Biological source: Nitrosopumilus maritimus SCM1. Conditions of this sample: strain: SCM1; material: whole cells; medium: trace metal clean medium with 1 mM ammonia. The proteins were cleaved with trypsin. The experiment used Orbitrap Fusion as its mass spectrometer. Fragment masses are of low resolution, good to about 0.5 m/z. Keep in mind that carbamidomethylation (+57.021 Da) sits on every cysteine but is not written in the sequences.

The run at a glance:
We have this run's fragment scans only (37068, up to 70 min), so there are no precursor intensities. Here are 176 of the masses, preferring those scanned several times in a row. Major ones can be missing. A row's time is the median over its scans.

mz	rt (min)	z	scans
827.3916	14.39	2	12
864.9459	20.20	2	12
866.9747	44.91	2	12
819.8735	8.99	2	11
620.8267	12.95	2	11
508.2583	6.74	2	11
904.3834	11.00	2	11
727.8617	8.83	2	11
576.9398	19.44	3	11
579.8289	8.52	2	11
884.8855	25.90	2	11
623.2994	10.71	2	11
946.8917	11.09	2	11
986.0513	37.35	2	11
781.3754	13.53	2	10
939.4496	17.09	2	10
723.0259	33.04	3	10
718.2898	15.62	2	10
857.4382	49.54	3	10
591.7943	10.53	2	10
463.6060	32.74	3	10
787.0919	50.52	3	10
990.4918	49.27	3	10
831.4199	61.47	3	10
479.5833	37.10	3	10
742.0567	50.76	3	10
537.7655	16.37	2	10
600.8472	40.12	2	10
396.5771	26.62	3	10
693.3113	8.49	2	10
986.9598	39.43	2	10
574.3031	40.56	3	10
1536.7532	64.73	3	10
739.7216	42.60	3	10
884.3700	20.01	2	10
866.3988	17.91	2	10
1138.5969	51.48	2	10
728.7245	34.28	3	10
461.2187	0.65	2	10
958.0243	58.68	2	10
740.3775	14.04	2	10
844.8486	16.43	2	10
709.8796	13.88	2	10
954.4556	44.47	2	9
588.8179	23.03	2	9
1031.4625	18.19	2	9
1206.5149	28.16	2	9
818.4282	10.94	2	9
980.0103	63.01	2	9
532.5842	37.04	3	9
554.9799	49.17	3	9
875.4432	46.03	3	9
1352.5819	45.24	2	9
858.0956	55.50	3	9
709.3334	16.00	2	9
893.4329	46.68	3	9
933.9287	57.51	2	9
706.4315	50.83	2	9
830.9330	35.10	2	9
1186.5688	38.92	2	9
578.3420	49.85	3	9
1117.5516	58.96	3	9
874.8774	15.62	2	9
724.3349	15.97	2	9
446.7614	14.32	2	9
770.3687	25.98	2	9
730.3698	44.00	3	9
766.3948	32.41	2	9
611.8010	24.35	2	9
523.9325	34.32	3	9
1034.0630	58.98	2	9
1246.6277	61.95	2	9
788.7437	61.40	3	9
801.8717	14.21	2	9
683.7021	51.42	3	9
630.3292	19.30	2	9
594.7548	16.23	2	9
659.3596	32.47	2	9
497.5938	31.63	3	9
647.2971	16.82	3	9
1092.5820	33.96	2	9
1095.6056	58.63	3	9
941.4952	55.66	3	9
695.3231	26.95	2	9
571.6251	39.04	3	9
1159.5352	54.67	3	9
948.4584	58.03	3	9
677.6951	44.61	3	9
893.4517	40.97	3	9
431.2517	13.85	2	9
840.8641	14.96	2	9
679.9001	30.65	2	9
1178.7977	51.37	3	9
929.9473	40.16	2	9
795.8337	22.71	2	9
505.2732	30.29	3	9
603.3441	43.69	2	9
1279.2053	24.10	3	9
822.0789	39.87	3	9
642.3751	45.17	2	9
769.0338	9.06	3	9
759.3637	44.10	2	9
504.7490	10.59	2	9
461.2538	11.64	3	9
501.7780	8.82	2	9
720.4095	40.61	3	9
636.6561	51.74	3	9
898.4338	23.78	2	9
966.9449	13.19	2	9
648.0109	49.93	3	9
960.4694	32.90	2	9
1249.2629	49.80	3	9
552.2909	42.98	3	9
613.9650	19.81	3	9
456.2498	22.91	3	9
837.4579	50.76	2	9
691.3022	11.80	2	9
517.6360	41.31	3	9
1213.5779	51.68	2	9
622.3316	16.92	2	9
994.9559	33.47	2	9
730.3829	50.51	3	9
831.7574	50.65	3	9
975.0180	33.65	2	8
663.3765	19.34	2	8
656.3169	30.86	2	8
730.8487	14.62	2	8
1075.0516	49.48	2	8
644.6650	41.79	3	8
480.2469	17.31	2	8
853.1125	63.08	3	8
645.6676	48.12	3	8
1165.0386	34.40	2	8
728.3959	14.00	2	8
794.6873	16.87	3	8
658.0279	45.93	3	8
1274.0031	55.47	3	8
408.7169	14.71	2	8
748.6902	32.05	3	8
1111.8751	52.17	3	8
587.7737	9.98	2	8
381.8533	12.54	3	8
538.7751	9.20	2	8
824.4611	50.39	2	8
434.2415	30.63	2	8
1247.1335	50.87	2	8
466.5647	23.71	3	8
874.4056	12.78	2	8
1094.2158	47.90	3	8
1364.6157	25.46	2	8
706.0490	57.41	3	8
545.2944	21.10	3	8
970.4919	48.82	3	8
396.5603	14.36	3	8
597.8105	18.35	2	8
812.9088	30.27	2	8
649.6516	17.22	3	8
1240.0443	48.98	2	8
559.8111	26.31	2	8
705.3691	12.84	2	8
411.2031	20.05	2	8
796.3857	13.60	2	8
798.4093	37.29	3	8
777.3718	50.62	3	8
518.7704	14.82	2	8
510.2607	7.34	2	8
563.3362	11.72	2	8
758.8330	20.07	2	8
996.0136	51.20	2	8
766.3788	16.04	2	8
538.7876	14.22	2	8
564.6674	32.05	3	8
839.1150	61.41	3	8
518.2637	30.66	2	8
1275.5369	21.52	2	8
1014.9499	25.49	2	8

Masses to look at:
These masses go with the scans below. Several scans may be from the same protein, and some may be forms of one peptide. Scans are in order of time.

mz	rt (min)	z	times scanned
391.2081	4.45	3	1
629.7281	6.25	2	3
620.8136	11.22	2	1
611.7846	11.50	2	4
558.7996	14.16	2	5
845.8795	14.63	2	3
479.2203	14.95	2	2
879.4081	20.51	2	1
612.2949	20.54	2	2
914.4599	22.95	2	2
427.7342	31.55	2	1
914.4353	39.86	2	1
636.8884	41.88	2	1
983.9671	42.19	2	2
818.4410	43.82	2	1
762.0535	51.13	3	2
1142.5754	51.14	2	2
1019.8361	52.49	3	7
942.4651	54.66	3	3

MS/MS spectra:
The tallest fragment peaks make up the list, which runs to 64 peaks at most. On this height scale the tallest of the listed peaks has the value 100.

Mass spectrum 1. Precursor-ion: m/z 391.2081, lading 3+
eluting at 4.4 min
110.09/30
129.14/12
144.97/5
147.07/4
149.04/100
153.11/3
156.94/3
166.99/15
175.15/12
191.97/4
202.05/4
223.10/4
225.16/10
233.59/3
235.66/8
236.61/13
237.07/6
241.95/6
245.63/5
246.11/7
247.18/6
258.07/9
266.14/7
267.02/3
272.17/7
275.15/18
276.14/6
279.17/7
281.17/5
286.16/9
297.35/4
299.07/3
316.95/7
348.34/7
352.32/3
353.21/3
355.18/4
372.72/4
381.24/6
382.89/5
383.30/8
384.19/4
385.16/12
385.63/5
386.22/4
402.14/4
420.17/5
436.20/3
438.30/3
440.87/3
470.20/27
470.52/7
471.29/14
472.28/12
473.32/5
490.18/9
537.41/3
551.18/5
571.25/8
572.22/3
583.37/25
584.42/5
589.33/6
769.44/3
Matched peaks: 175.15 [y1 +R] | 246.11 [y2 +A] | 383.30 [y3 +H] | 470.20 [y4 +S] | 583.37 [y5 +I] | 769.44 [y7 +SV] | 275.15 [b2 +HH] | 490.18 [b4 +QS] | 589.33 [b5 +V] | 286.16 [b5-H2O(2+)] | 385.16 [b3-H2O or y7(2+)] | 110.09 [immonium H] | 584.42 [y5 13C]
First choice: HHQSVISHAR
Assignment confidence: 99%

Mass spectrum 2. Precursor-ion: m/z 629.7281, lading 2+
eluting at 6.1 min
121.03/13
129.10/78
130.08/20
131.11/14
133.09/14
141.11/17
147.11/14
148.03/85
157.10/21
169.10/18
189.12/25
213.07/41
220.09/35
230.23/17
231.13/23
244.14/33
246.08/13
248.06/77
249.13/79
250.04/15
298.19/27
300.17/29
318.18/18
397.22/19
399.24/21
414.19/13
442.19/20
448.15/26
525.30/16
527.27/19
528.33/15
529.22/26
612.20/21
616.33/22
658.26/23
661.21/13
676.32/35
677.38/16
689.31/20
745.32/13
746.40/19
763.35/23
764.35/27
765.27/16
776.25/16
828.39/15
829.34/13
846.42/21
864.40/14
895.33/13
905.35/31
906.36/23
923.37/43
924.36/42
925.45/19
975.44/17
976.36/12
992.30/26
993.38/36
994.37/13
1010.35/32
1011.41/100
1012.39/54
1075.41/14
Matched peaks: 148.03 [y1 +E] | 249.13 [y2 +T] | 764.35 [y7] | 924.36 [y8 +C] | 1011.41 [y9 +S] | 248.06 [b2 +SC] | 776.25 [b7] | 923.37 [b8 +F] | 1010.35 [b9 +S] | 231.13 [y2-H2O] | 318.18 [y3-H2O] | 905.35 [b8-H2O] | 992.30 [b9-H2O] | 220.09 [a2] | 661.21 [a6] | 895.33 [a8] | 689.31 [b6 or y6-H2O] | 765.27 [y7 13C] | 925.45 [y8 13C] | 1012.39 [y9 13C]
First choice: SCSCGHSFSTE
Assignment confidence: 99%

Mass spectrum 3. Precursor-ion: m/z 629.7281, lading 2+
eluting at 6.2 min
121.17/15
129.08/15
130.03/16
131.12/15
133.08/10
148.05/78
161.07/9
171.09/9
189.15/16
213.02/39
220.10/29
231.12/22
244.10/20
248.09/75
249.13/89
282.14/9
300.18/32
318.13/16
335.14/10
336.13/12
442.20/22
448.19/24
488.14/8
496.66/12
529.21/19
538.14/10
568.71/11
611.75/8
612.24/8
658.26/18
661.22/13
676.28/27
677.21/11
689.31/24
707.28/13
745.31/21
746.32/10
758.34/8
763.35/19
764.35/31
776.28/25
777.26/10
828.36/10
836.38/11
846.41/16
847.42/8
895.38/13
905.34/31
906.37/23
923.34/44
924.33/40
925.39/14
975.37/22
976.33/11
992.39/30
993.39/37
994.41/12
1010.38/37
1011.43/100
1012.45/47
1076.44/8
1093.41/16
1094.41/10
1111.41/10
Same precursor as scan 2 and at about the same time. Recurring here: scan 2's b7, b8, b9, y1, y2, y7, y8 and y9.
Matched peaks: 148.05 [y1 +E] | 249.13 [y2 +T] | 336.13 [y3 +S] | 707.28 [y6 +HSF] | 764.35 [y7 +G] | 924.33 [y8 +C] | 1011.43 [y9 +S] | 248.09 [b2 +SC] | 335.14 [b3 +S] | 776.28 [b7] | 923.34 [b8 +F] | 1010.38 [b9 +S] | 1111.41 [b10 +T] | 130.03 [y1-H2O] | 231.12 [y2-H2O] | 758.34 [b7-H2O] | 905.34 [b8-H2O] | 992.39 [b9-H2O] | 1093.41 [b10-H2O] | 220.10 [a2] | 661.22 [a6] | 895.38 [a8] | 318.13 [y3-H2O or b3-NH3] | 689.31 [b6 or y6-H2O] | 777.26 [b7 13C] | 925.39 [y8 13C] | 1012.45 [y9 13C] | 1094.41 [b10-H2O 13C]
First choice: SCSCGHSFSTE
Assignment confidence: 99%

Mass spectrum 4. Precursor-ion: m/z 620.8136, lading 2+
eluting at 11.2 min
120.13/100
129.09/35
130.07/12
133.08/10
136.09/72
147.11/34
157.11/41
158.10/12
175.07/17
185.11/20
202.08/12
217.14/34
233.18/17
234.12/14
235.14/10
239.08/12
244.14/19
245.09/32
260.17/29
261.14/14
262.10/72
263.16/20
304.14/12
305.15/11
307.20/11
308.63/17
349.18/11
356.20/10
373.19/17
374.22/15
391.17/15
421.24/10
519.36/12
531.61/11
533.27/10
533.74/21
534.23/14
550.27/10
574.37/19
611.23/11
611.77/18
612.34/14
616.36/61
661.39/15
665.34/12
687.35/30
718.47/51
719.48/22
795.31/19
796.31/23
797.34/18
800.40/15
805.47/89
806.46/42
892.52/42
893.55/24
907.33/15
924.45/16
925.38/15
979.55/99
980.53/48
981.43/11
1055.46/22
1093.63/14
Matched peaks: 147.11 [y1 +K] | 260.17 [y2 +I] | 373.19 [y3 +L] | 574.37 [y6 +GSG] | 661.39 [y7 +S] | 718.47 [y8 +G] | 805.47 [y9 +S] | 892.52 [y10 +S] | 979.55 [y11 +S] | 1093.63 [y12 +N] | 262.10 [b2 +FN] | 349.18 [b3 +S] | 129.09 [y1-H2O] | 244.14 [b2-H2O] | 245.09 [b2-NH3] | 611.77 [precursor-H2O(2+)] | 719.48 [y8 13C] | 806.46 [y9 13C] | 893.55 [y10 13C] | 980.53 [y11 13C]
First choice: FNSSSGSGSGLIK
Assignment confidence: 99%

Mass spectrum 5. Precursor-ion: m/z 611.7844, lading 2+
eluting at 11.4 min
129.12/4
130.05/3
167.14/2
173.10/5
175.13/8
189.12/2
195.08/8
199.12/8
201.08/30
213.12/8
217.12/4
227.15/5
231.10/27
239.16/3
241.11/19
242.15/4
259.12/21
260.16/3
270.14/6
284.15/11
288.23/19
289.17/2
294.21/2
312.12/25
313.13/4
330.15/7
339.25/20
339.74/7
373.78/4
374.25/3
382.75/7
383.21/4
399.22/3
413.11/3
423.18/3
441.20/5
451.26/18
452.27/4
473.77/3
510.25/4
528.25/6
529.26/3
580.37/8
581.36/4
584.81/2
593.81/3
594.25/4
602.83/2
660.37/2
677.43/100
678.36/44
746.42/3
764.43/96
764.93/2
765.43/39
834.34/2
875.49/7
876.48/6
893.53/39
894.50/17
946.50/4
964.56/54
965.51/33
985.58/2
Matched peaks: 175.13 [y1 +R] | 288.23 [y2 +L] | 451.26 [y3 +Y] | 580.37 [y4 +E] | 677.43 [y5 +P] | 339.25 [y5(2+)] | 764.43 [y6 +S] | 382.75 [y6(2+)] | 893.53 [y7 +E] | 964.56 [y8 +A] | 259.12 [b2 +EE] | 330.15 [b3 +A] | 270.14 [y2-H2O] | 660.37 [y5-NH3] | 746.42 [y6-H2O] | 875.49 [y7-H2O] | 946.50 [y8-H2O] | 241.11 [b2-H2O] | 312.12 [b3-H2O] | 441.20 [b4-H2O] | 528.25 [b5-H2O] | 231.10 [a2] | 602.83 [precursor-H2O(2+)] | 452.27 [y3 13C] | 529.26 [b5-H2O 13C] | 581.36 [y4 13C] | 678.36 [y5 13C] | 894.50 [y7 13C] | 965.51 [y8 13C]
First choice: EEAESPEYLR
Assignment confidence: 99%

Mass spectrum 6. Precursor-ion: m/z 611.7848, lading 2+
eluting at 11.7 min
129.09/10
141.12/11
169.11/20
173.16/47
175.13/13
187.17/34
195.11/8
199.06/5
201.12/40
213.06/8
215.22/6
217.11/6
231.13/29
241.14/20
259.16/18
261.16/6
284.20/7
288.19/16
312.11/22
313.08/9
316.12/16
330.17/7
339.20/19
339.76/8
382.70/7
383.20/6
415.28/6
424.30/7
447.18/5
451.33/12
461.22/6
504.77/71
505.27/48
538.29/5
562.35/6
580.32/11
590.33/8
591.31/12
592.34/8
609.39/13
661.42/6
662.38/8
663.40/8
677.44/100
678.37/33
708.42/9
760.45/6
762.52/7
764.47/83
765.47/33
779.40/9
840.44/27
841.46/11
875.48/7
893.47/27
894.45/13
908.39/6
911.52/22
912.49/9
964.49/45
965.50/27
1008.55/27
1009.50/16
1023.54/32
Same precursor as scan 5 and at about the same time. The peaks in common include scan 5's y3, y4, y5, y5(2+), y6, y6(2+), y7 and y8.
Matched peaks: 175.13 [y1 +R] | 288.19 [y2 +L] | 451.33 [y3 +Y] | 580.32 [y4 +E] | 677.44 [y5 +P] | 339.20 [y5(2+)] | 764.47 [y6 +S] | 382.70 [y6(2+)] | 893.47 [y7 +E] | 447.18 [y7(2+)] | 964.49 [y8 +A] | 259.16 [b2 +EE] | 330.17 [b3 +A] | 562.35 [y4-H2O] | 875.48 [y7-H2O] | 538.29 [y9-H2O(2+)] | 241.14 [b2-H2O] | 312.11 [b3-H2O] | 231.13 [a2] | 678.37 [y5 13C] | 765.47 [y6 13C] | 894.45 [y7 13C] | 965.50 [y8 13C]
First choice: EEAESPEYLR
Assignment confidence: 99%

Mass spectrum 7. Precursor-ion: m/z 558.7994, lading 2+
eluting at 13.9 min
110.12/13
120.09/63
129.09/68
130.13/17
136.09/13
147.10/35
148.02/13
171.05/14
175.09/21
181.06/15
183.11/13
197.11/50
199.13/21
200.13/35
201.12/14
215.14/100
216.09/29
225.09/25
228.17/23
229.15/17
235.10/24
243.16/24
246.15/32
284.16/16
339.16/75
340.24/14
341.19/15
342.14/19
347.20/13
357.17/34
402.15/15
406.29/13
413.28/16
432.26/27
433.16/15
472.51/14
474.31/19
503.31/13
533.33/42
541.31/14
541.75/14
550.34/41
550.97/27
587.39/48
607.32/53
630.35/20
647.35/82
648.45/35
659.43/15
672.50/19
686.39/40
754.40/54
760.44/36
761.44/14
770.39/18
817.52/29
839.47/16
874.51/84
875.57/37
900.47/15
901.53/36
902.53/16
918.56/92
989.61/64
Matched peaks: 147.10 [y1 +K] | 246.15 [y2 +V] | 432.26 [y4 +GE] | 533.33 [y5 +T] | 647.35 [y6 +N] | 760.44 [y7 +L] | 874.51 [y8 +N] | 243.16 [b2 +EI] | 357.17 [b3 +N] | 129.09 [y1-H2O] | 228.17 [y2-H2O] | 630.35 [y6-NH3] | 225.09 [b2-H2O] | 339.16 [b3-H2O] | 215.14 [a2] | 648.45 [y6 13C] | 761.44 [y7 13C] | 875.57 [y8 13C]
First choice: EINLNTGEVK
Assignment confidence: 99%

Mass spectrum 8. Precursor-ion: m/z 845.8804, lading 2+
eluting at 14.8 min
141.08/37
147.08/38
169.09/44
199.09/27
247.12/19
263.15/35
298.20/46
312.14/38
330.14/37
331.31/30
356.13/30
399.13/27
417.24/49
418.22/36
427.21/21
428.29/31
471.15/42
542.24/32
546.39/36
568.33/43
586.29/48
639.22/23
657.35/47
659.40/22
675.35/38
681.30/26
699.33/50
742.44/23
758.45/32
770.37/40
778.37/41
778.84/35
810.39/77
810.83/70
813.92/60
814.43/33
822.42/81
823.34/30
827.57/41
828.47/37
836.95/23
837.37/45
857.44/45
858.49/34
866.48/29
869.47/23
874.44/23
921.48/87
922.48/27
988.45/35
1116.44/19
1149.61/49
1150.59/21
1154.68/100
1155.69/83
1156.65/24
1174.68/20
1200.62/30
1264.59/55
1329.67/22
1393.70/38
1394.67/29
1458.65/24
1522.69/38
Matched peaks: 147.08 [y1 +K] | 417.24 [y4 +NGV] | 546.39 [y5 +E] | 675.35 [y6 +E] | 822.42 [y7 +M[+15.9949]] | 921.48 [y8 +V] | 1149.61 [y10 +DI] | 1264.59 [y11 +D] | 1393.70 [y12 +E] | 1522.69 [y13 +E] | 810.39 [y14(2+) +P] | 169.09 [b2 +AP] | 298.20 [b3 +E] | 427.21 [b4 +E] | 542.24 [b5 +D] | 657.35 [b6 +D] | 770.37 [b7 +I] | 869.47 [b8 +V] | 639.22 [b6-H2O] | 141.08 [a2] | 399.13 [a4] | 742.44 [a7] | 836.95 [precursor-H2O(2+)] | 823.34 [y7 13C] | 922.48 [y8 13C] | 1150.59 [y10 13C] | 1394.67 [y12 13C]
First choice: APEEDDIVM[+15.9949]EENGVK
Assignment confidence: 99%

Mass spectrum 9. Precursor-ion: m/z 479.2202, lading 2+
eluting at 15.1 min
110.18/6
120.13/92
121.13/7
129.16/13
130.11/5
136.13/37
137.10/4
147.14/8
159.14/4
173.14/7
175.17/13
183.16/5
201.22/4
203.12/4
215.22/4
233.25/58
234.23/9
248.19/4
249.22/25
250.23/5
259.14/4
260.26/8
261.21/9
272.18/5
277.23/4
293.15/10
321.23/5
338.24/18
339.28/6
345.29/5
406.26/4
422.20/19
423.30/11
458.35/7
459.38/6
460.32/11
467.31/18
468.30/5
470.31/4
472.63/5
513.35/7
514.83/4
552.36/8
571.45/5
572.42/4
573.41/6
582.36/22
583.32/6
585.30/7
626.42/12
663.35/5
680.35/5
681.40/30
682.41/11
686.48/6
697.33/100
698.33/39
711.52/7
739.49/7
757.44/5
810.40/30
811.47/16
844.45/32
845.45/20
Matched peaks: 175.17 [y1 +R] | 338.24 [y2 +Y] | 467.31 [y3 +E] | 582.36 [y4 +D] | 697.33 [y5 +D] | 810.40 [y6 +L] | 261.21 [b2 +FL] | 321.23 [y2-NH3] | 680.35 [y5-NH3] | 233.25 [a2] | 470.31 [precursor-H2O(2+)] | 136.13 [immonium Y] | 468.30 [y3 13C] | 583.32 [y4 13C] | 698.33 [y5 13C] | 811.47 [y6 13C]
First choice: FLDDEYR
Assignment confidence: 99%

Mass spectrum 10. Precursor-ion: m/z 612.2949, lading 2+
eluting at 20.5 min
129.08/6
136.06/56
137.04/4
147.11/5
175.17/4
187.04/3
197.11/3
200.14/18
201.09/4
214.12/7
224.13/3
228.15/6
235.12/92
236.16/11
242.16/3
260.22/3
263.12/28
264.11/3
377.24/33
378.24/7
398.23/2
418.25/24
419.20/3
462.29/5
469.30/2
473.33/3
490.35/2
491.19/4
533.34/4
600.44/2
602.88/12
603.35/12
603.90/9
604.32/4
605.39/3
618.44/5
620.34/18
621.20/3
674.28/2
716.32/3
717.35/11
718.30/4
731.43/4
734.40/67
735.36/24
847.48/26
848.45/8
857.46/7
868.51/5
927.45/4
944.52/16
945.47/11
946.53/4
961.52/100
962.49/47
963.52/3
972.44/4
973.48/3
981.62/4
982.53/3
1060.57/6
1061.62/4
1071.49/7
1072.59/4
Matched peaks: 175.17 [y1 +R] | 418.25 [y3 +GW] | 533.34 [y4 +D] | 620.34 [y5 +S] | 734.40 [y6 +N] | 847.48 [y7 +I] | 961.52 [y8 +N] | 1060.57 [y9 +V] | 263.12 [b2 +YV] | 377.24 [b3 +N] | 490.35 [b4 +I] | 716.32 [y6-H2O] | 717.35 [y6-NH3] | 944.52 [y8-NH3] | 473.33 [b4-NH3] | 674.28 [b6-NH3] | 235.12 [a2] | 462.29 [a4] | 378.24 [b3 13C] | 419.20 [y3 13C] | 621.20 [y5 13C] | 718.30 [y6-NH3 13C] | 735.36 [y6 13C] | 848.45 [y7 13C] | 945.47 [y8-NH3 13C] | 962.49 [y8 13C] | 1061.62 [y9 13C]
First choice: YVNINSDGWR
Assignment confidence: 99%

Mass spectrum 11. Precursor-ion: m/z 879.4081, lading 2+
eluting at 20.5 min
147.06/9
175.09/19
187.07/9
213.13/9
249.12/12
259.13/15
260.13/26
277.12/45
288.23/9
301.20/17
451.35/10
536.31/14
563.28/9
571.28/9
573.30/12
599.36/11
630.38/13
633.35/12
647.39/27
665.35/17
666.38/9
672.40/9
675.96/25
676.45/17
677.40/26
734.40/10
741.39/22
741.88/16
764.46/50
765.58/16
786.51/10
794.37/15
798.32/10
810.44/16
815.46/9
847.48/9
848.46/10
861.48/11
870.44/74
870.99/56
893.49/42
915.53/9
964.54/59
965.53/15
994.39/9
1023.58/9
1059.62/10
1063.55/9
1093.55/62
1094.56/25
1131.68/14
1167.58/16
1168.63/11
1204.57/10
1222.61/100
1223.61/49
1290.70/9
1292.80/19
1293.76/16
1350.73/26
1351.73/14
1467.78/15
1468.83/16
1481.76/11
Compared with scan 6, the neutral mass is about 535.25 Da heavier. Recurring here: that scan's y1, y2, y3, y5, y6, y7 and y8. Shifted by that mass: that scan's b2 to 794.37 (b6 here).
Matched peaks: 175.09 [y1 +R] | 288.23 [y2 +L] | 451.35 [y3 +Y] | 677.40 [y5 +PE] | 764.46 [y6 +S] | 893.49 [y7 +E] | 964.54 [y8 +A] | 1093.55 [y9 +E] | 1222.61 [y10 +E] | 1350.73 [y11 +K] | 675.96 [y11(2+)] | 1481.76 [y12 +M] | 741.39 [y12(2+)] | 277.12 [b2 +EF] | 536.31 [b4 +MK] | 665.35 [b5 +E] | 794.37 [b6 +E] | 994.39 [b8 +AE] | 1204.57 [y10-H2O] | 259.13 [b2-H2O] | 647.39 [b5-H2O] | 847.48 [b7-H2O] | 848.46 [b7-NH3] | 1063.55 [b9-H2O] | 249.12 [a2] | 870.44 [precursor-H2O(2+)] | 666.38 [b5 13C] | 765.58 [y6 13C] | 965.53 [y8 13C] | 1094.56 [y9 13C] | 1223.61 [y10 13C] | 1351.73 [y11 13C]
First choice: EFMKEEAESPEYLR
Assignment confidence: 99%

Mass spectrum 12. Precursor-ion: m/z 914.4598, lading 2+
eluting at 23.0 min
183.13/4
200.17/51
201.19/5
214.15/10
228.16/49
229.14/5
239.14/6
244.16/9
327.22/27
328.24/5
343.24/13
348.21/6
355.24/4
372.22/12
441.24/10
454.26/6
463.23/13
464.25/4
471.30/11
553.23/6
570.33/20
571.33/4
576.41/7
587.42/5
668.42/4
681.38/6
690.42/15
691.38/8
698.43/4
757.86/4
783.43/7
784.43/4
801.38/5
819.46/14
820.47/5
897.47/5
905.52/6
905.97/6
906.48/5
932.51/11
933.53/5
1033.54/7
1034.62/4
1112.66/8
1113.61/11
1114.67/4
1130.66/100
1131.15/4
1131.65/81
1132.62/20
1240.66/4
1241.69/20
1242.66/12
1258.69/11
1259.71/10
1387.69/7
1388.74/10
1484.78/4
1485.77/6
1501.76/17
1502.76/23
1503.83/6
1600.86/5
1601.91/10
Matched peaks: 348.21 [y3 +NSK] | 463.23 [y4 +D] | 576.41 [y5 +I] | 690.42 [y6 +N] | 819.46 [y7 +E] | 932.51 [y8 +L] | 1033.54 [y9 +T] | 1130.66 [y10 +P] | 1258.69 [y11 +Q] | 1387.69 [y12 +E] | 1501.76 [y13 +N] | 1600.86 [y14 +V] | 228.16 [b2 +NI] | 327.22 [b3 +V] | 441.24 [b4 +N] | 570.33 [b5 +E] | 698.43 [b6 +Q] | 801.38 [y7-H2O] | 1112.66 [y10-H2O] | 1113.61 [y10-NH3] | 1240.66 [y11-H2O] | 1241.69 [y11-NH3] | 1484.78 [y13-NH3] | 553.23 [b5-NH3] | 681.38 [b6-NH3] | 200.17 [a2] | 905.52 [precursor-H2O(2+)] | 464.25 [y4 13C] | 571.33 [b5 13C] | 691.38 [y6 13C] | 820.47 [y7 13C] | 933.53 [y8 13C] | 1034.62 [y9 13C] | 1114.67 [y10-NH3 13C] | 1242.66 [y11-NH3 13C] | 1259.71 [y11 13C]
First choice: NIVNEQPTLENIDNSK
Assignment confidence: 99%

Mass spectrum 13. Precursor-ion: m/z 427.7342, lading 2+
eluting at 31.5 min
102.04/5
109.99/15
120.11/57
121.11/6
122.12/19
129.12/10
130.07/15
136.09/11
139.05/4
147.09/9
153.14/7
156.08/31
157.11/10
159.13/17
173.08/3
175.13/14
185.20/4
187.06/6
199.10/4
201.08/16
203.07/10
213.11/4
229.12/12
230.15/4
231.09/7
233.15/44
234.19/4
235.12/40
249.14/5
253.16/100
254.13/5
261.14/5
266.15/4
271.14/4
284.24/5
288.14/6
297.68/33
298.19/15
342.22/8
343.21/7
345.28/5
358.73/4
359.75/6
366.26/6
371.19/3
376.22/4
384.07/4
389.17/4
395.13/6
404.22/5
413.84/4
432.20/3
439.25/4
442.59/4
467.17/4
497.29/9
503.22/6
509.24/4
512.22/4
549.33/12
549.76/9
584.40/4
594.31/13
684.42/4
Matched peaks: 156.08 [y1 +H] | 253.16 [y2 +P] | 366.26 [y3 +I] | 497.29 [y4 +M] | 594.31 [y5 +P] | 297.68 [y5(2+)] | 261.14 [b2 +IF] | 235.12 [y2-H2O] | 584.40 [b5-H2O] | 233.15 [a2] | 109.99 [immonium H] | 120.11 [immonium F]
First choice: IFPMIPH
Assignment confidence: 99%

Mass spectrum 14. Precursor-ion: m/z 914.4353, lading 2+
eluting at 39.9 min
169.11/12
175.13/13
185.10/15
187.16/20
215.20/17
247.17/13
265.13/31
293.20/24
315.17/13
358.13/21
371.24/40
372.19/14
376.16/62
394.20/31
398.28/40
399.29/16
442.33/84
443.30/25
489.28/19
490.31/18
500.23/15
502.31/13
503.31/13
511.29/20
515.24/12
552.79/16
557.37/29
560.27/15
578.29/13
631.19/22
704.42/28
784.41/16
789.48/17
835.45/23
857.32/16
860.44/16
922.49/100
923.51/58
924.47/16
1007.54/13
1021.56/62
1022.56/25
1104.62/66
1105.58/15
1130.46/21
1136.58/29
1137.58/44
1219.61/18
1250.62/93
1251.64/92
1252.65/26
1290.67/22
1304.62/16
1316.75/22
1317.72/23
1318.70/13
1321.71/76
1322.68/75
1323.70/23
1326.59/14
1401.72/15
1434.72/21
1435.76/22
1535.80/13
Matched peaks: 175.13 [y1 +R] | 371.24 [y3 +PV] | 442.33 [y4 +A] | 557.37 [y5 +D] | 704.42 [y6 +F] | 835.45 [y7 +M] | 922.49 [y8 +S] | 1021.56 [y9 +V] | 511.29 [y9(2+)] | 1136.58 [y10 +D] | 1250.62 [y11 +N] | 1321.71 [y12 +A] | 1434.72 [y13 +L] | 1535.80 [y14 +T] | 293.20 [b2 +EY] | 394.20 [b3 +T] | 578.29 [b5 +LA] | 502.31 [y9-H2O(2+)] | 1304.62 [y12-NH3] | 376.16 [b3-H2O] | 489.28 [b4-H2O] | 560.27 [b5-H2O] | 789.48 [b7-H2O] | 265.13 [a2] | 372.19 [y3 13C] | 443.30 [y4 13C] | 923.51 [y8 13C] | 1022.56 [y9 13C] | 1322.68 [y12 13C] | 1435.76 [y13 13C]
First choice: EYTLANDVSMFDAPVR
Assignment confidence: 99%

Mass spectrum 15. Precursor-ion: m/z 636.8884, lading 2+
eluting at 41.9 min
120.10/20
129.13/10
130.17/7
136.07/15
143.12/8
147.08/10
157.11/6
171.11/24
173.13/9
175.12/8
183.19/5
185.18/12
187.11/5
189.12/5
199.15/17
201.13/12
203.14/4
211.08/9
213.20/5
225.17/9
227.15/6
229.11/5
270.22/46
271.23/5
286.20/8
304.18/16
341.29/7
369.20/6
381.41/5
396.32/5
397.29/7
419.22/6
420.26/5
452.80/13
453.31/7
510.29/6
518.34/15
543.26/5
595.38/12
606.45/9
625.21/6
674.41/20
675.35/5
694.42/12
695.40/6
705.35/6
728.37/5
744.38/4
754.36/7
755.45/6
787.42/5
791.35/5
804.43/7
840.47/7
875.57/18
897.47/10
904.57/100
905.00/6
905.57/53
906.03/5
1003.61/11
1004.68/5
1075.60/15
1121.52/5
Matched peaks: 175.12 [y1 +R] | 595.38 [y5] | 694.42 [y6 +V] | 904.57 [y8 +PL] | 452.80 [y8(2+)] | 1003.61 [y9 +V] | 171.11 [b2 +GL] | 270.22 [b3 +V] | 369.20 [b4 +V] | 157.11 [y1-H2O] | 143.12 [a2] | 341.29 [a4] | 136.07 [immonium Y] | 695.40 [y6 13C] | 1004.68 [y9 13C]
First choice: GLVVPLVSIYGR
Assignment confidence: 99%

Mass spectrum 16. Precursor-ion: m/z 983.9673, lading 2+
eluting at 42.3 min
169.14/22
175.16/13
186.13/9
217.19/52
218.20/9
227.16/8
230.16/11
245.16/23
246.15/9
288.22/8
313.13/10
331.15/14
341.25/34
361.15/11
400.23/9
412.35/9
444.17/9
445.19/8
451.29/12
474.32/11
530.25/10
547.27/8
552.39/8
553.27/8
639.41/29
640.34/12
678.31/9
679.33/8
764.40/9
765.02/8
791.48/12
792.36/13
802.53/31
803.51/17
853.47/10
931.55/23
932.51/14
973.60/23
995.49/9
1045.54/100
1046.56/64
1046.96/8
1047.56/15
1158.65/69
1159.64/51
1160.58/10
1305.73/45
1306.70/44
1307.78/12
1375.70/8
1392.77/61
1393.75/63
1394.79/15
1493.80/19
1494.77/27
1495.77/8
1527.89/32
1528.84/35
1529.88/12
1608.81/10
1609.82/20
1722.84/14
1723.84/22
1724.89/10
Matched peaks: 175.16 [y1 +R] | 288.22 [y2 +L] | 451.29 [y3 +Y] | 552.39 [y4 +T] | 639.41 [y5 +S] | 802.53 [y6 +Y] | 931.55 [y7 +E] | 1045.54 [y8 +N] | 1158.65 [y9 +I] | 1305.73 [y10 +F] | 1392.77 [y11 +S] | 1493.80 [y12 +T] | 1608.81 [y13 +D] | 1722.84 [y14 +N] | 245.16 [b2 +IM] | 474.32 [b4 +ND] | 1375.70 [y11-NH3] | 227.16 [b2-H2O] | 341.25 [b3-H2O] | 791.48 [b7-H2O] | 792.36 [b7-NH3] | 217.19 [a2] | 331.15 [a3] | 547.27 [a5] | 640.34 [y5 13C] | 803.51 [y6 13C] | 932.51 [y7 13C] | 1046.56 [y8 13C] | 1159.64 [y9 13C] | 1306.70 [y10 13C] | 1393.75 [y11 13C]
First choice: IMNDTSFINEYSTYLR
Assignment confidence: 99%

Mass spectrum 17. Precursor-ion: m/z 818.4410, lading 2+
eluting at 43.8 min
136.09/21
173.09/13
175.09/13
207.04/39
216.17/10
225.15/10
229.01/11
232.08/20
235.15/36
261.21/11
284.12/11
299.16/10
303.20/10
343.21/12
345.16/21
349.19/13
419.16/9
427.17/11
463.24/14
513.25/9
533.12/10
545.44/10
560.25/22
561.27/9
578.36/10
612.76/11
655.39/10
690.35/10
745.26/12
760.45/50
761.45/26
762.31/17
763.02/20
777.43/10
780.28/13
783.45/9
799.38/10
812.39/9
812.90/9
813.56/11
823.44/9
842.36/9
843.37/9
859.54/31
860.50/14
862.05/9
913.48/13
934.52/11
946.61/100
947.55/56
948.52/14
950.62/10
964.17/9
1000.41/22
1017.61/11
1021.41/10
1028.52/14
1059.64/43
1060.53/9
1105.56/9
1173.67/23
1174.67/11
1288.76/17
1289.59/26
Matched peaks: 175.09 [y1 +R] | 232.08 [y2 +G] | 345.16 [y3 +I] | 545.44 [y5 +SI] | 760.45 [y7 +TN] | 859.54 [y8 +V] | 946.61 [y9 +S] | 1059.64 [y10 +L] | 1173.67 [y11 +N] | 1288.76 [y12 +D] | 235.15 [b2 +SF] | 463.24 [b4 +LD] | 690.35 [b6 +NL] | 777.43 [b7 +S] | 560.25 [b5-NH3] | 207.04 [a2] | 561.27 [b5-NH3 13C] | 761.45 [y7 13C] | 860.50 [y8 13C] | 947.55 [y9 13C] | 1060.53 [y10 13C] | 1174.67 [y11 13C]
First choice: SFLDNLSVTNSIIGR
Assignment confidence: 99%

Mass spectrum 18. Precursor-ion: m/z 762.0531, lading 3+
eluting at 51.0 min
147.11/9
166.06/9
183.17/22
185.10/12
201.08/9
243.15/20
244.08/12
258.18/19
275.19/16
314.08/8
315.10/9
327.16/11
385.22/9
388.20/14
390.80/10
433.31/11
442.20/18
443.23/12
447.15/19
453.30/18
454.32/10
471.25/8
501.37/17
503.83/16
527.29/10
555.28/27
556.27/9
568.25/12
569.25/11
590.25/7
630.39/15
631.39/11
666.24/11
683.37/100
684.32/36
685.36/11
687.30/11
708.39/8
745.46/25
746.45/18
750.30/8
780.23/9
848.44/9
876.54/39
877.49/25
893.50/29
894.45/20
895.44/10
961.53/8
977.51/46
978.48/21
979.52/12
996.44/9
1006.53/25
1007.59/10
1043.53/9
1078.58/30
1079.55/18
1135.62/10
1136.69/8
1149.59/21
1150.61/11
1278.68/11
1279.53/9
Matched peaks: 147.11 [y1 +K] | 275.19 [y2 +Q] | 388.20 [y3 +L] | 501.37 [y4 +L] | 630.39 [y5 +E] | 745.46 [y6 +D] | 876.54 [y7 +M] | 977.51 [y8 +T] | 1078.58 [y9 +T] | 1149.59 [y10 +A] | 1278.68 [y11 +E] | 327.16 [b3 +DPN] | 442.20 [b4 +D] | 555.28 [b5 +L] | 683.37 [b6 +Q] | 893.50 [b8 +PI] | 1006.53 [b9 +L] | 1135.62 [b10 +E] | 568.25 [b10(2+)] | 258.18 [y2-NH3] | 185.10 [a2] | 527.29 [a5] | 556.27 [b5 13C] | 684.32 [b6 13C] | 877.49 [y7 13C] | 894.45 [b8 13C] | 978.48 [y8 13C] | 1007.59 [b9 13C] | 1079.55 [y9 13C] | 1136.69 [b10 13C] | 1150.61 [y10 13C] | 1279.53 [y11 13C]
First choice: DPNDLQPILEATTMDELLQK
Assignment confidence: 98%

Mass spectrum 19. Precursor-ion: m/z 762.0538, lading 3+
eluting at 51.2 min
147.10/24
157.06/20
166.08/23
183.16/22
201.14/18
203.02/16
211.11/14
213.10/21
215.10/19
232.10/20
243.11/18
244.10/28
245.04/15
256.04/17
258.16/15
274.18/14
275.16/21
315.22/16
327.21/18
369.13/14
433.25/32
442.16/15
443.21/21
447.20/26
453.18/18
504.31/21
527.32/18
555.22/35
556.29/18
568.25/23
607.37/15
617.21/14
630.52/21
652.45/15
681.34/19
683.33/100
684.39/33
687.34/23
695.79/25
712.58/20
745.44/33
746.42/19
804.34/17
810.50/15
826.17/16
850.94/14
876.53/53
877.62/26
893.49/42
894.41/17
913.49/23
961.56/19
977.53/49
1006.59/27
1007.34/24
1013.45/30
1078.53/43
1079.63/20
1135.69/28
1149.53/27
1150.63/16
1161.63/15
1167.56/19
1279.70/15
The same precursor as scan 18 and at about the same time. The peaks in common include that scan's y1, y2, y5, y6, y7, y8, y9 and y10.
Matched peaks: 147.10 [y1 +K] | 275.16 [y2 +Q] | 630.52 [y5 +ELL] | 745.44 [y6 +D] | 876.53 [y7 +M] | 977.53 [y8 +T] | 1078.53 [y9 +T] | 1149.53 [y10 +A] | 213.10 [b2 +DP] | 327.21 [b3 +N] | 442.16 [b4 +D] | 555.22 [b5 +L] | 683.33 [b6 +Q] | 893.49 [b8 +PI] | 1006.59 [b9 +L] | 1135.69 [b10 +E] | 568.25 [b10(2+)] | 258.16 [y2-NH3] | 527.32 [a5] | 684.39 [b6 13C] | 746.42 [y6 13C] | 877.62 [y7 13C] | 894.41 [b8 13C] | 1079.63 [y9 13C] | 1150.63 [y10 13C]
First choice: DPNDLQPILEATTMDELLQK
Assignment confidence: 98%

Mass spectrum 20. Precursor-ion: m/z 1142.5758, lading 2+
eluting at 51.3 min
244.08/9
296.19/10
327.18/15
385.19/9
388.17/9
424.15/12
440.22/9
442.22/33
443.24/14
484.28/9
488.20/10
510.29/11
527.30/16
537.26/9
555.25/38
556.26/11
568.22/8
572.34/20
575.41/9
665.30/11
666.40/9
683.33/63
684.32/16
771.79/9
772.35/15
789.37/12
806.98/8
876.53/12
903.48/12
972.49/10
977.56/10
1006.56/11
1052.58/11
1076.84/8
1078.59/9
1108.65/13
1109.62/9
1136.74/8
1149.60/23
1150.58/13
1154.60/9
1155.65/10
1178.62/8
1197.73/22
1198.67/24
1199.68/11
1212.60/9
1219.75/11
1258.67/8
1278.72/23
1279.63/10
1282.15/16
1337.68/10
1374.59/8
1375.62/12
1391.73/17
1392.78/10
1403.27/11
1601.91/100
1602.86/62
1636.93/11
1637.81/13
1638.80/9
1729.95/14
The same neutral mass as scan 18, in a different charge state and at about the same time. Shared peaks include that scan's b6, b9, y3, y7, y8, y9, y10 and y11.
Matched peaks: 388.17 [y3 +LQK] | 876.53 [y7] | 977.56 [y8 +T] | 1078.59 [y9 +T] | 1149.60 [y10 +A] | 575.41 [y10(2+)] | 1278.72 [y11 +E] | 1391.73 [y12 +L] | 1601.91 [y14 +PI] | 1729.95 [y15 +Q] | 327.18 [b3 +DPN] | 442.22 [b4 +D] | 555.25 [b5 +L] | 683.33 [b6 +Q] | 1006.56 [b9 +PIL] | 484.28 [y4-NH3] | 1374.59 [y12-NH3] | 424.15 [b4-H2O] | 537.26 [b5-H2O] | 665.30 [b6-H2O] | 1637.81 [b15-NH3] | 527.30 [a5] | 1178.62 [a11] | 556.26 [b5 13C] | 684.32 [b6 13C] | 1150.58 [y10 13C] | 1279.63 [y11 13C] | 1392.78 [y12 13C] | 1602.86 [y14 13C] | 1638.80 [b15-NH3 13C]
First choice: DPNDLQPILEATTMDELLQK
Assignment confidence: 99%

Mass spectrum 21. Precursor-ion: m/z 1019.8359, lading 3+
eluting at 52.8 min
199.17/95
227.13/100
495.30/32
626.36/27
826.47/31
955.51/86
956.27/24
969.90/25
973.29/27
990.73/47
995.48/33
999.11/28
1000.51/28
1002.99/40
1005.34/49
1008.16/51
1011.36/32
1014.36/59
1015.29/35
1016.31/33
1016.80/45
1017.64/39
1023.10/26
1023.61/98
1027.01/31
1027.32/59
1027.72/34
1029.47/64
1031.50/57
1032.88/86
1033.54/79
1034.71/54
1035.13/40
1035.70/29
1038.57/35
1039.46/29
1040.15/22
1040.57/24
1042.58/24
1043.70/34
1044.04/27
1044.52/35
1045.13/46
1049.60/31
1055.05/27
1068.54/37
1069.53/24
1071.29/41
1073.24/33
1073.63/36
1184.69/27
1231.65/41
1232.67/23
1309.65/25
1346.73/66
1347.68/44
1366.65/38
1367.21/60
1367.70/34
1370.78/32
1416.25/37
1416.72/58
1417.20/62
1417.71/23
Matched peaks: 495.30 [y5] | 626.36 [y6 +M] | 826.47 [y8 +SL] | 955.51 [y9 +E] | 1068.54 [y10 +I] | 1231.65 [y11 +Y] | 1346.73 [y12 +D] | 1033.54 [y19(2+)] | 1366.65 [y25(2+)] | 1416.25 [y26(2+) +V] | 227.13 [b2 +LL] | 1370.78 [b12] | 995.48 [b18(2+)] | 199.17 [a2] | 1069.53 [y10 13C] | 1232.67 [y11 13C] | 1347.68 [y12 13C]
First choice: LLVDSYSVDHLQGANVDYIESLMGSGFK
Assignment confidence: 90%

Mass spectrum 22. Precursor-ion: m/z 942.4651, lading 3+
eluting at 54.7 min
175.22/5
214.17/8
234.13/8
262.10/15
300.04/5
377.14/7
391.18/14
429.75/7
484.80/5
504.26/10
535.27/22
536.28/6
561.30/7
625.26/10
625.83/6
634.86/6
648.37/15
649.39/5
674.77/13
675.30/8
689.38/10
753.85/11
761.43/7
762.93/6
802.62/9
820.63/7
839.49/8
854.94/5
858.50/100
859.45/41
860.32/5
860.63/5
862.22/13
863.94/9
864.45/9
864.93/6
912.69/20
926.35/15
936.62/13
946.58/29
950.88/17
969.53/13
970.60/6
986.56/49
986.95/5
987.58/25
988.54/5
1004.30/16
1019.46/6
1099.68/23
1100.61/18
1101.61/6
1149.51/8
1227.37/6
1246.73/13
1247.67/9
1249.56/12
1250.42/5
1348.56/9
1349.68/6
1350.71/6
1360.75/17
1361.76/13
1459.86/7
Matched peaks: 175.22 [y1 +R] | 377.14 [y3 +SD] | 535.27 [y5 +GT] | 648.37 [y6 +L] | 761.43 [y7 +I] | 858.50 [y8 +P] | 429.75 [y8(2+)] | 986.56 [y9 +Q] | 1099.68 [y10 +I] | 1246.73 [y11 +F] | 1360.75 [y12 +N] | 1459.86 [y13 +V] | 262.10 [b2 +TC] | 391.18 [b3 +E] | 504.26 [b4 +L] | 561.30 [b5 +G] | 689.38 [b6 +Q] | 1019.46 [b9 +TND] | 863.94 [b15(2+)] | 969.53 [y9-NH3] | 1149.51 [b10-NH3] | 1249.56 [b11-H2O] | 1348.56 [b12-H2O] | 674.77 [b12-H2O(2+)] | 854.94 [b15-H2O(2+)] | 234.13 [a2] | 936.62 [precursor-H2O(3+)] | 536.28 [y5 13C] | 649.39 [y6 13C] | 859.45 [y8 13C] | 970.60 [y9-NH3 13C] | 1100.61 [y10 13C] | 1247.67 [y11 13C] | 1250.42 [b11-H2O 13C] | 1349.68 [b12-H2O 13C] | 1361.76 [y12 13C]
First choice: TCELGQTNDFTVVNFIQPILGTSDR
Assignment confidence: 99%

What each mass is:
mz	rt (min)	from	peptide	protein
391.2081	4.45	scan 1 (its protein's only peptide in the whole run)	HHQSVISHAR	nep1 (rests on one peptide)
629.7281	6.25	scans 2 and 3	SCSCGHSFSTE	Iron-sulfur cluster assembly accessory protein (A9A2G0)
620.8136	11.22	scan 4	FNSSSGSGSGLIK	Lipolytic protein G-D-S-L family (A9A1Q5)
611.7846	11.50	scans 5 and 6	EEAESPEYLR	Iron-sulfur cluster assembly accessory protein (A9A2G0)
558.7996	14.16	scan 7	EINLNTGEVK	Lipolytic protein G-D-S-L family (A9A1Q5)
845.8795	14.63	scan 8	APEEDDIVM[+15.9949]EENGVK	Iron-sulfur cluster assembly accessory protein (A9A2G0)
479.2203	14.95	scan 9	FLDDEYR	Lipolytic protein G-D-S-L family (A9A1Q5)
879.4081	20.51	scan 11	EFMKEEAESPEYLR	Iron-sulfur cluster assembly accessory protein (A9A2G0)
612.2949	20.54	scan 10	YVNINSDGWR	Lipolytic protein G-D-S-L family (A9A1Q5)
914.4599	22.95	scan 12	NIVNEQPTLENIDNSK	Lipolytic protein G-D-S-L family (A9A1Q5)
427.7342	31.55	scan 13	IFPMIPH	Lipolytic protein G-D-S-L family (A9A1Q5)
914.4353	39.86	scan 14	EYTLANDVSMFDAPVR	Lipolytic protein G-D-S-L family (A9A1Q5)
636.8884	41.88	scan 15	GLVVPLVSIYGR	ORC1-type DNA replication protein (A9A2Q2)
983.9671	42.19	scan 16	IMNDTSFINEYSTYLR	Lipolytic protein G-D-S-L family (A9A1Q5)
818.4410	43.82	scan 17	SFLDNLSVTNSIIGR	ORC1-type DNA replication protein (A9A2Q2)
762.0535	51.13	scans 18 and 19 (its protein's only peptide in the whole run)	DPNDLQPILEATTMDELLQK	Lon N-terminal domain-containing protein (A9A2Q4) (rests on one peptide)
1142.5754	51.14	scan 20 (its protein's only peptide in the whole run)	DPNDLQPILEATTMDELLQK	Lon N-terminal domain-containing protein (A9A2Q4) (rests on one peptide)
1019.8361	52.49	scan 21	LLVDSYSVDHLQGANVDYIESLMGSGFK	Iron-sulfur cluster assembly accessory protein (A9A2G0)
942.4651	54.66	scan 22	TCELGQTNDFTVVNFIQPILGTSDR	Lipolytic protein G-D-S-L family (A9A1Q5)

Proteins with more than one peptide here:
- Scans 2, 3, 5, 6, 8, 11 and 21: 5 peptides of Iron-sulfur cluster assembly accessory protein (Nmar_1303, A9A2G0). These scans cover residues 22-35, 55-97 and 106-116 of its 116 residues.
- Scans 4, 7, 9, 10, 12, 13, 14, 16 and 22: 9 peptides of Lipolytic protein G-D-S-L family (Nmar_0126, A9A1Q5). These scans cover residues 61-76, 86-95, 101-107, 213-225, 244-259, 286-310, 319-344 and 387-393 of its 393 residues.
- Scans 15 and 17: 2 peptides of ORC1-type DNA replication protein (Nmar_1683, A9A2Q2). These scans cover residues 28-42 and 59-70 of its 439 residues.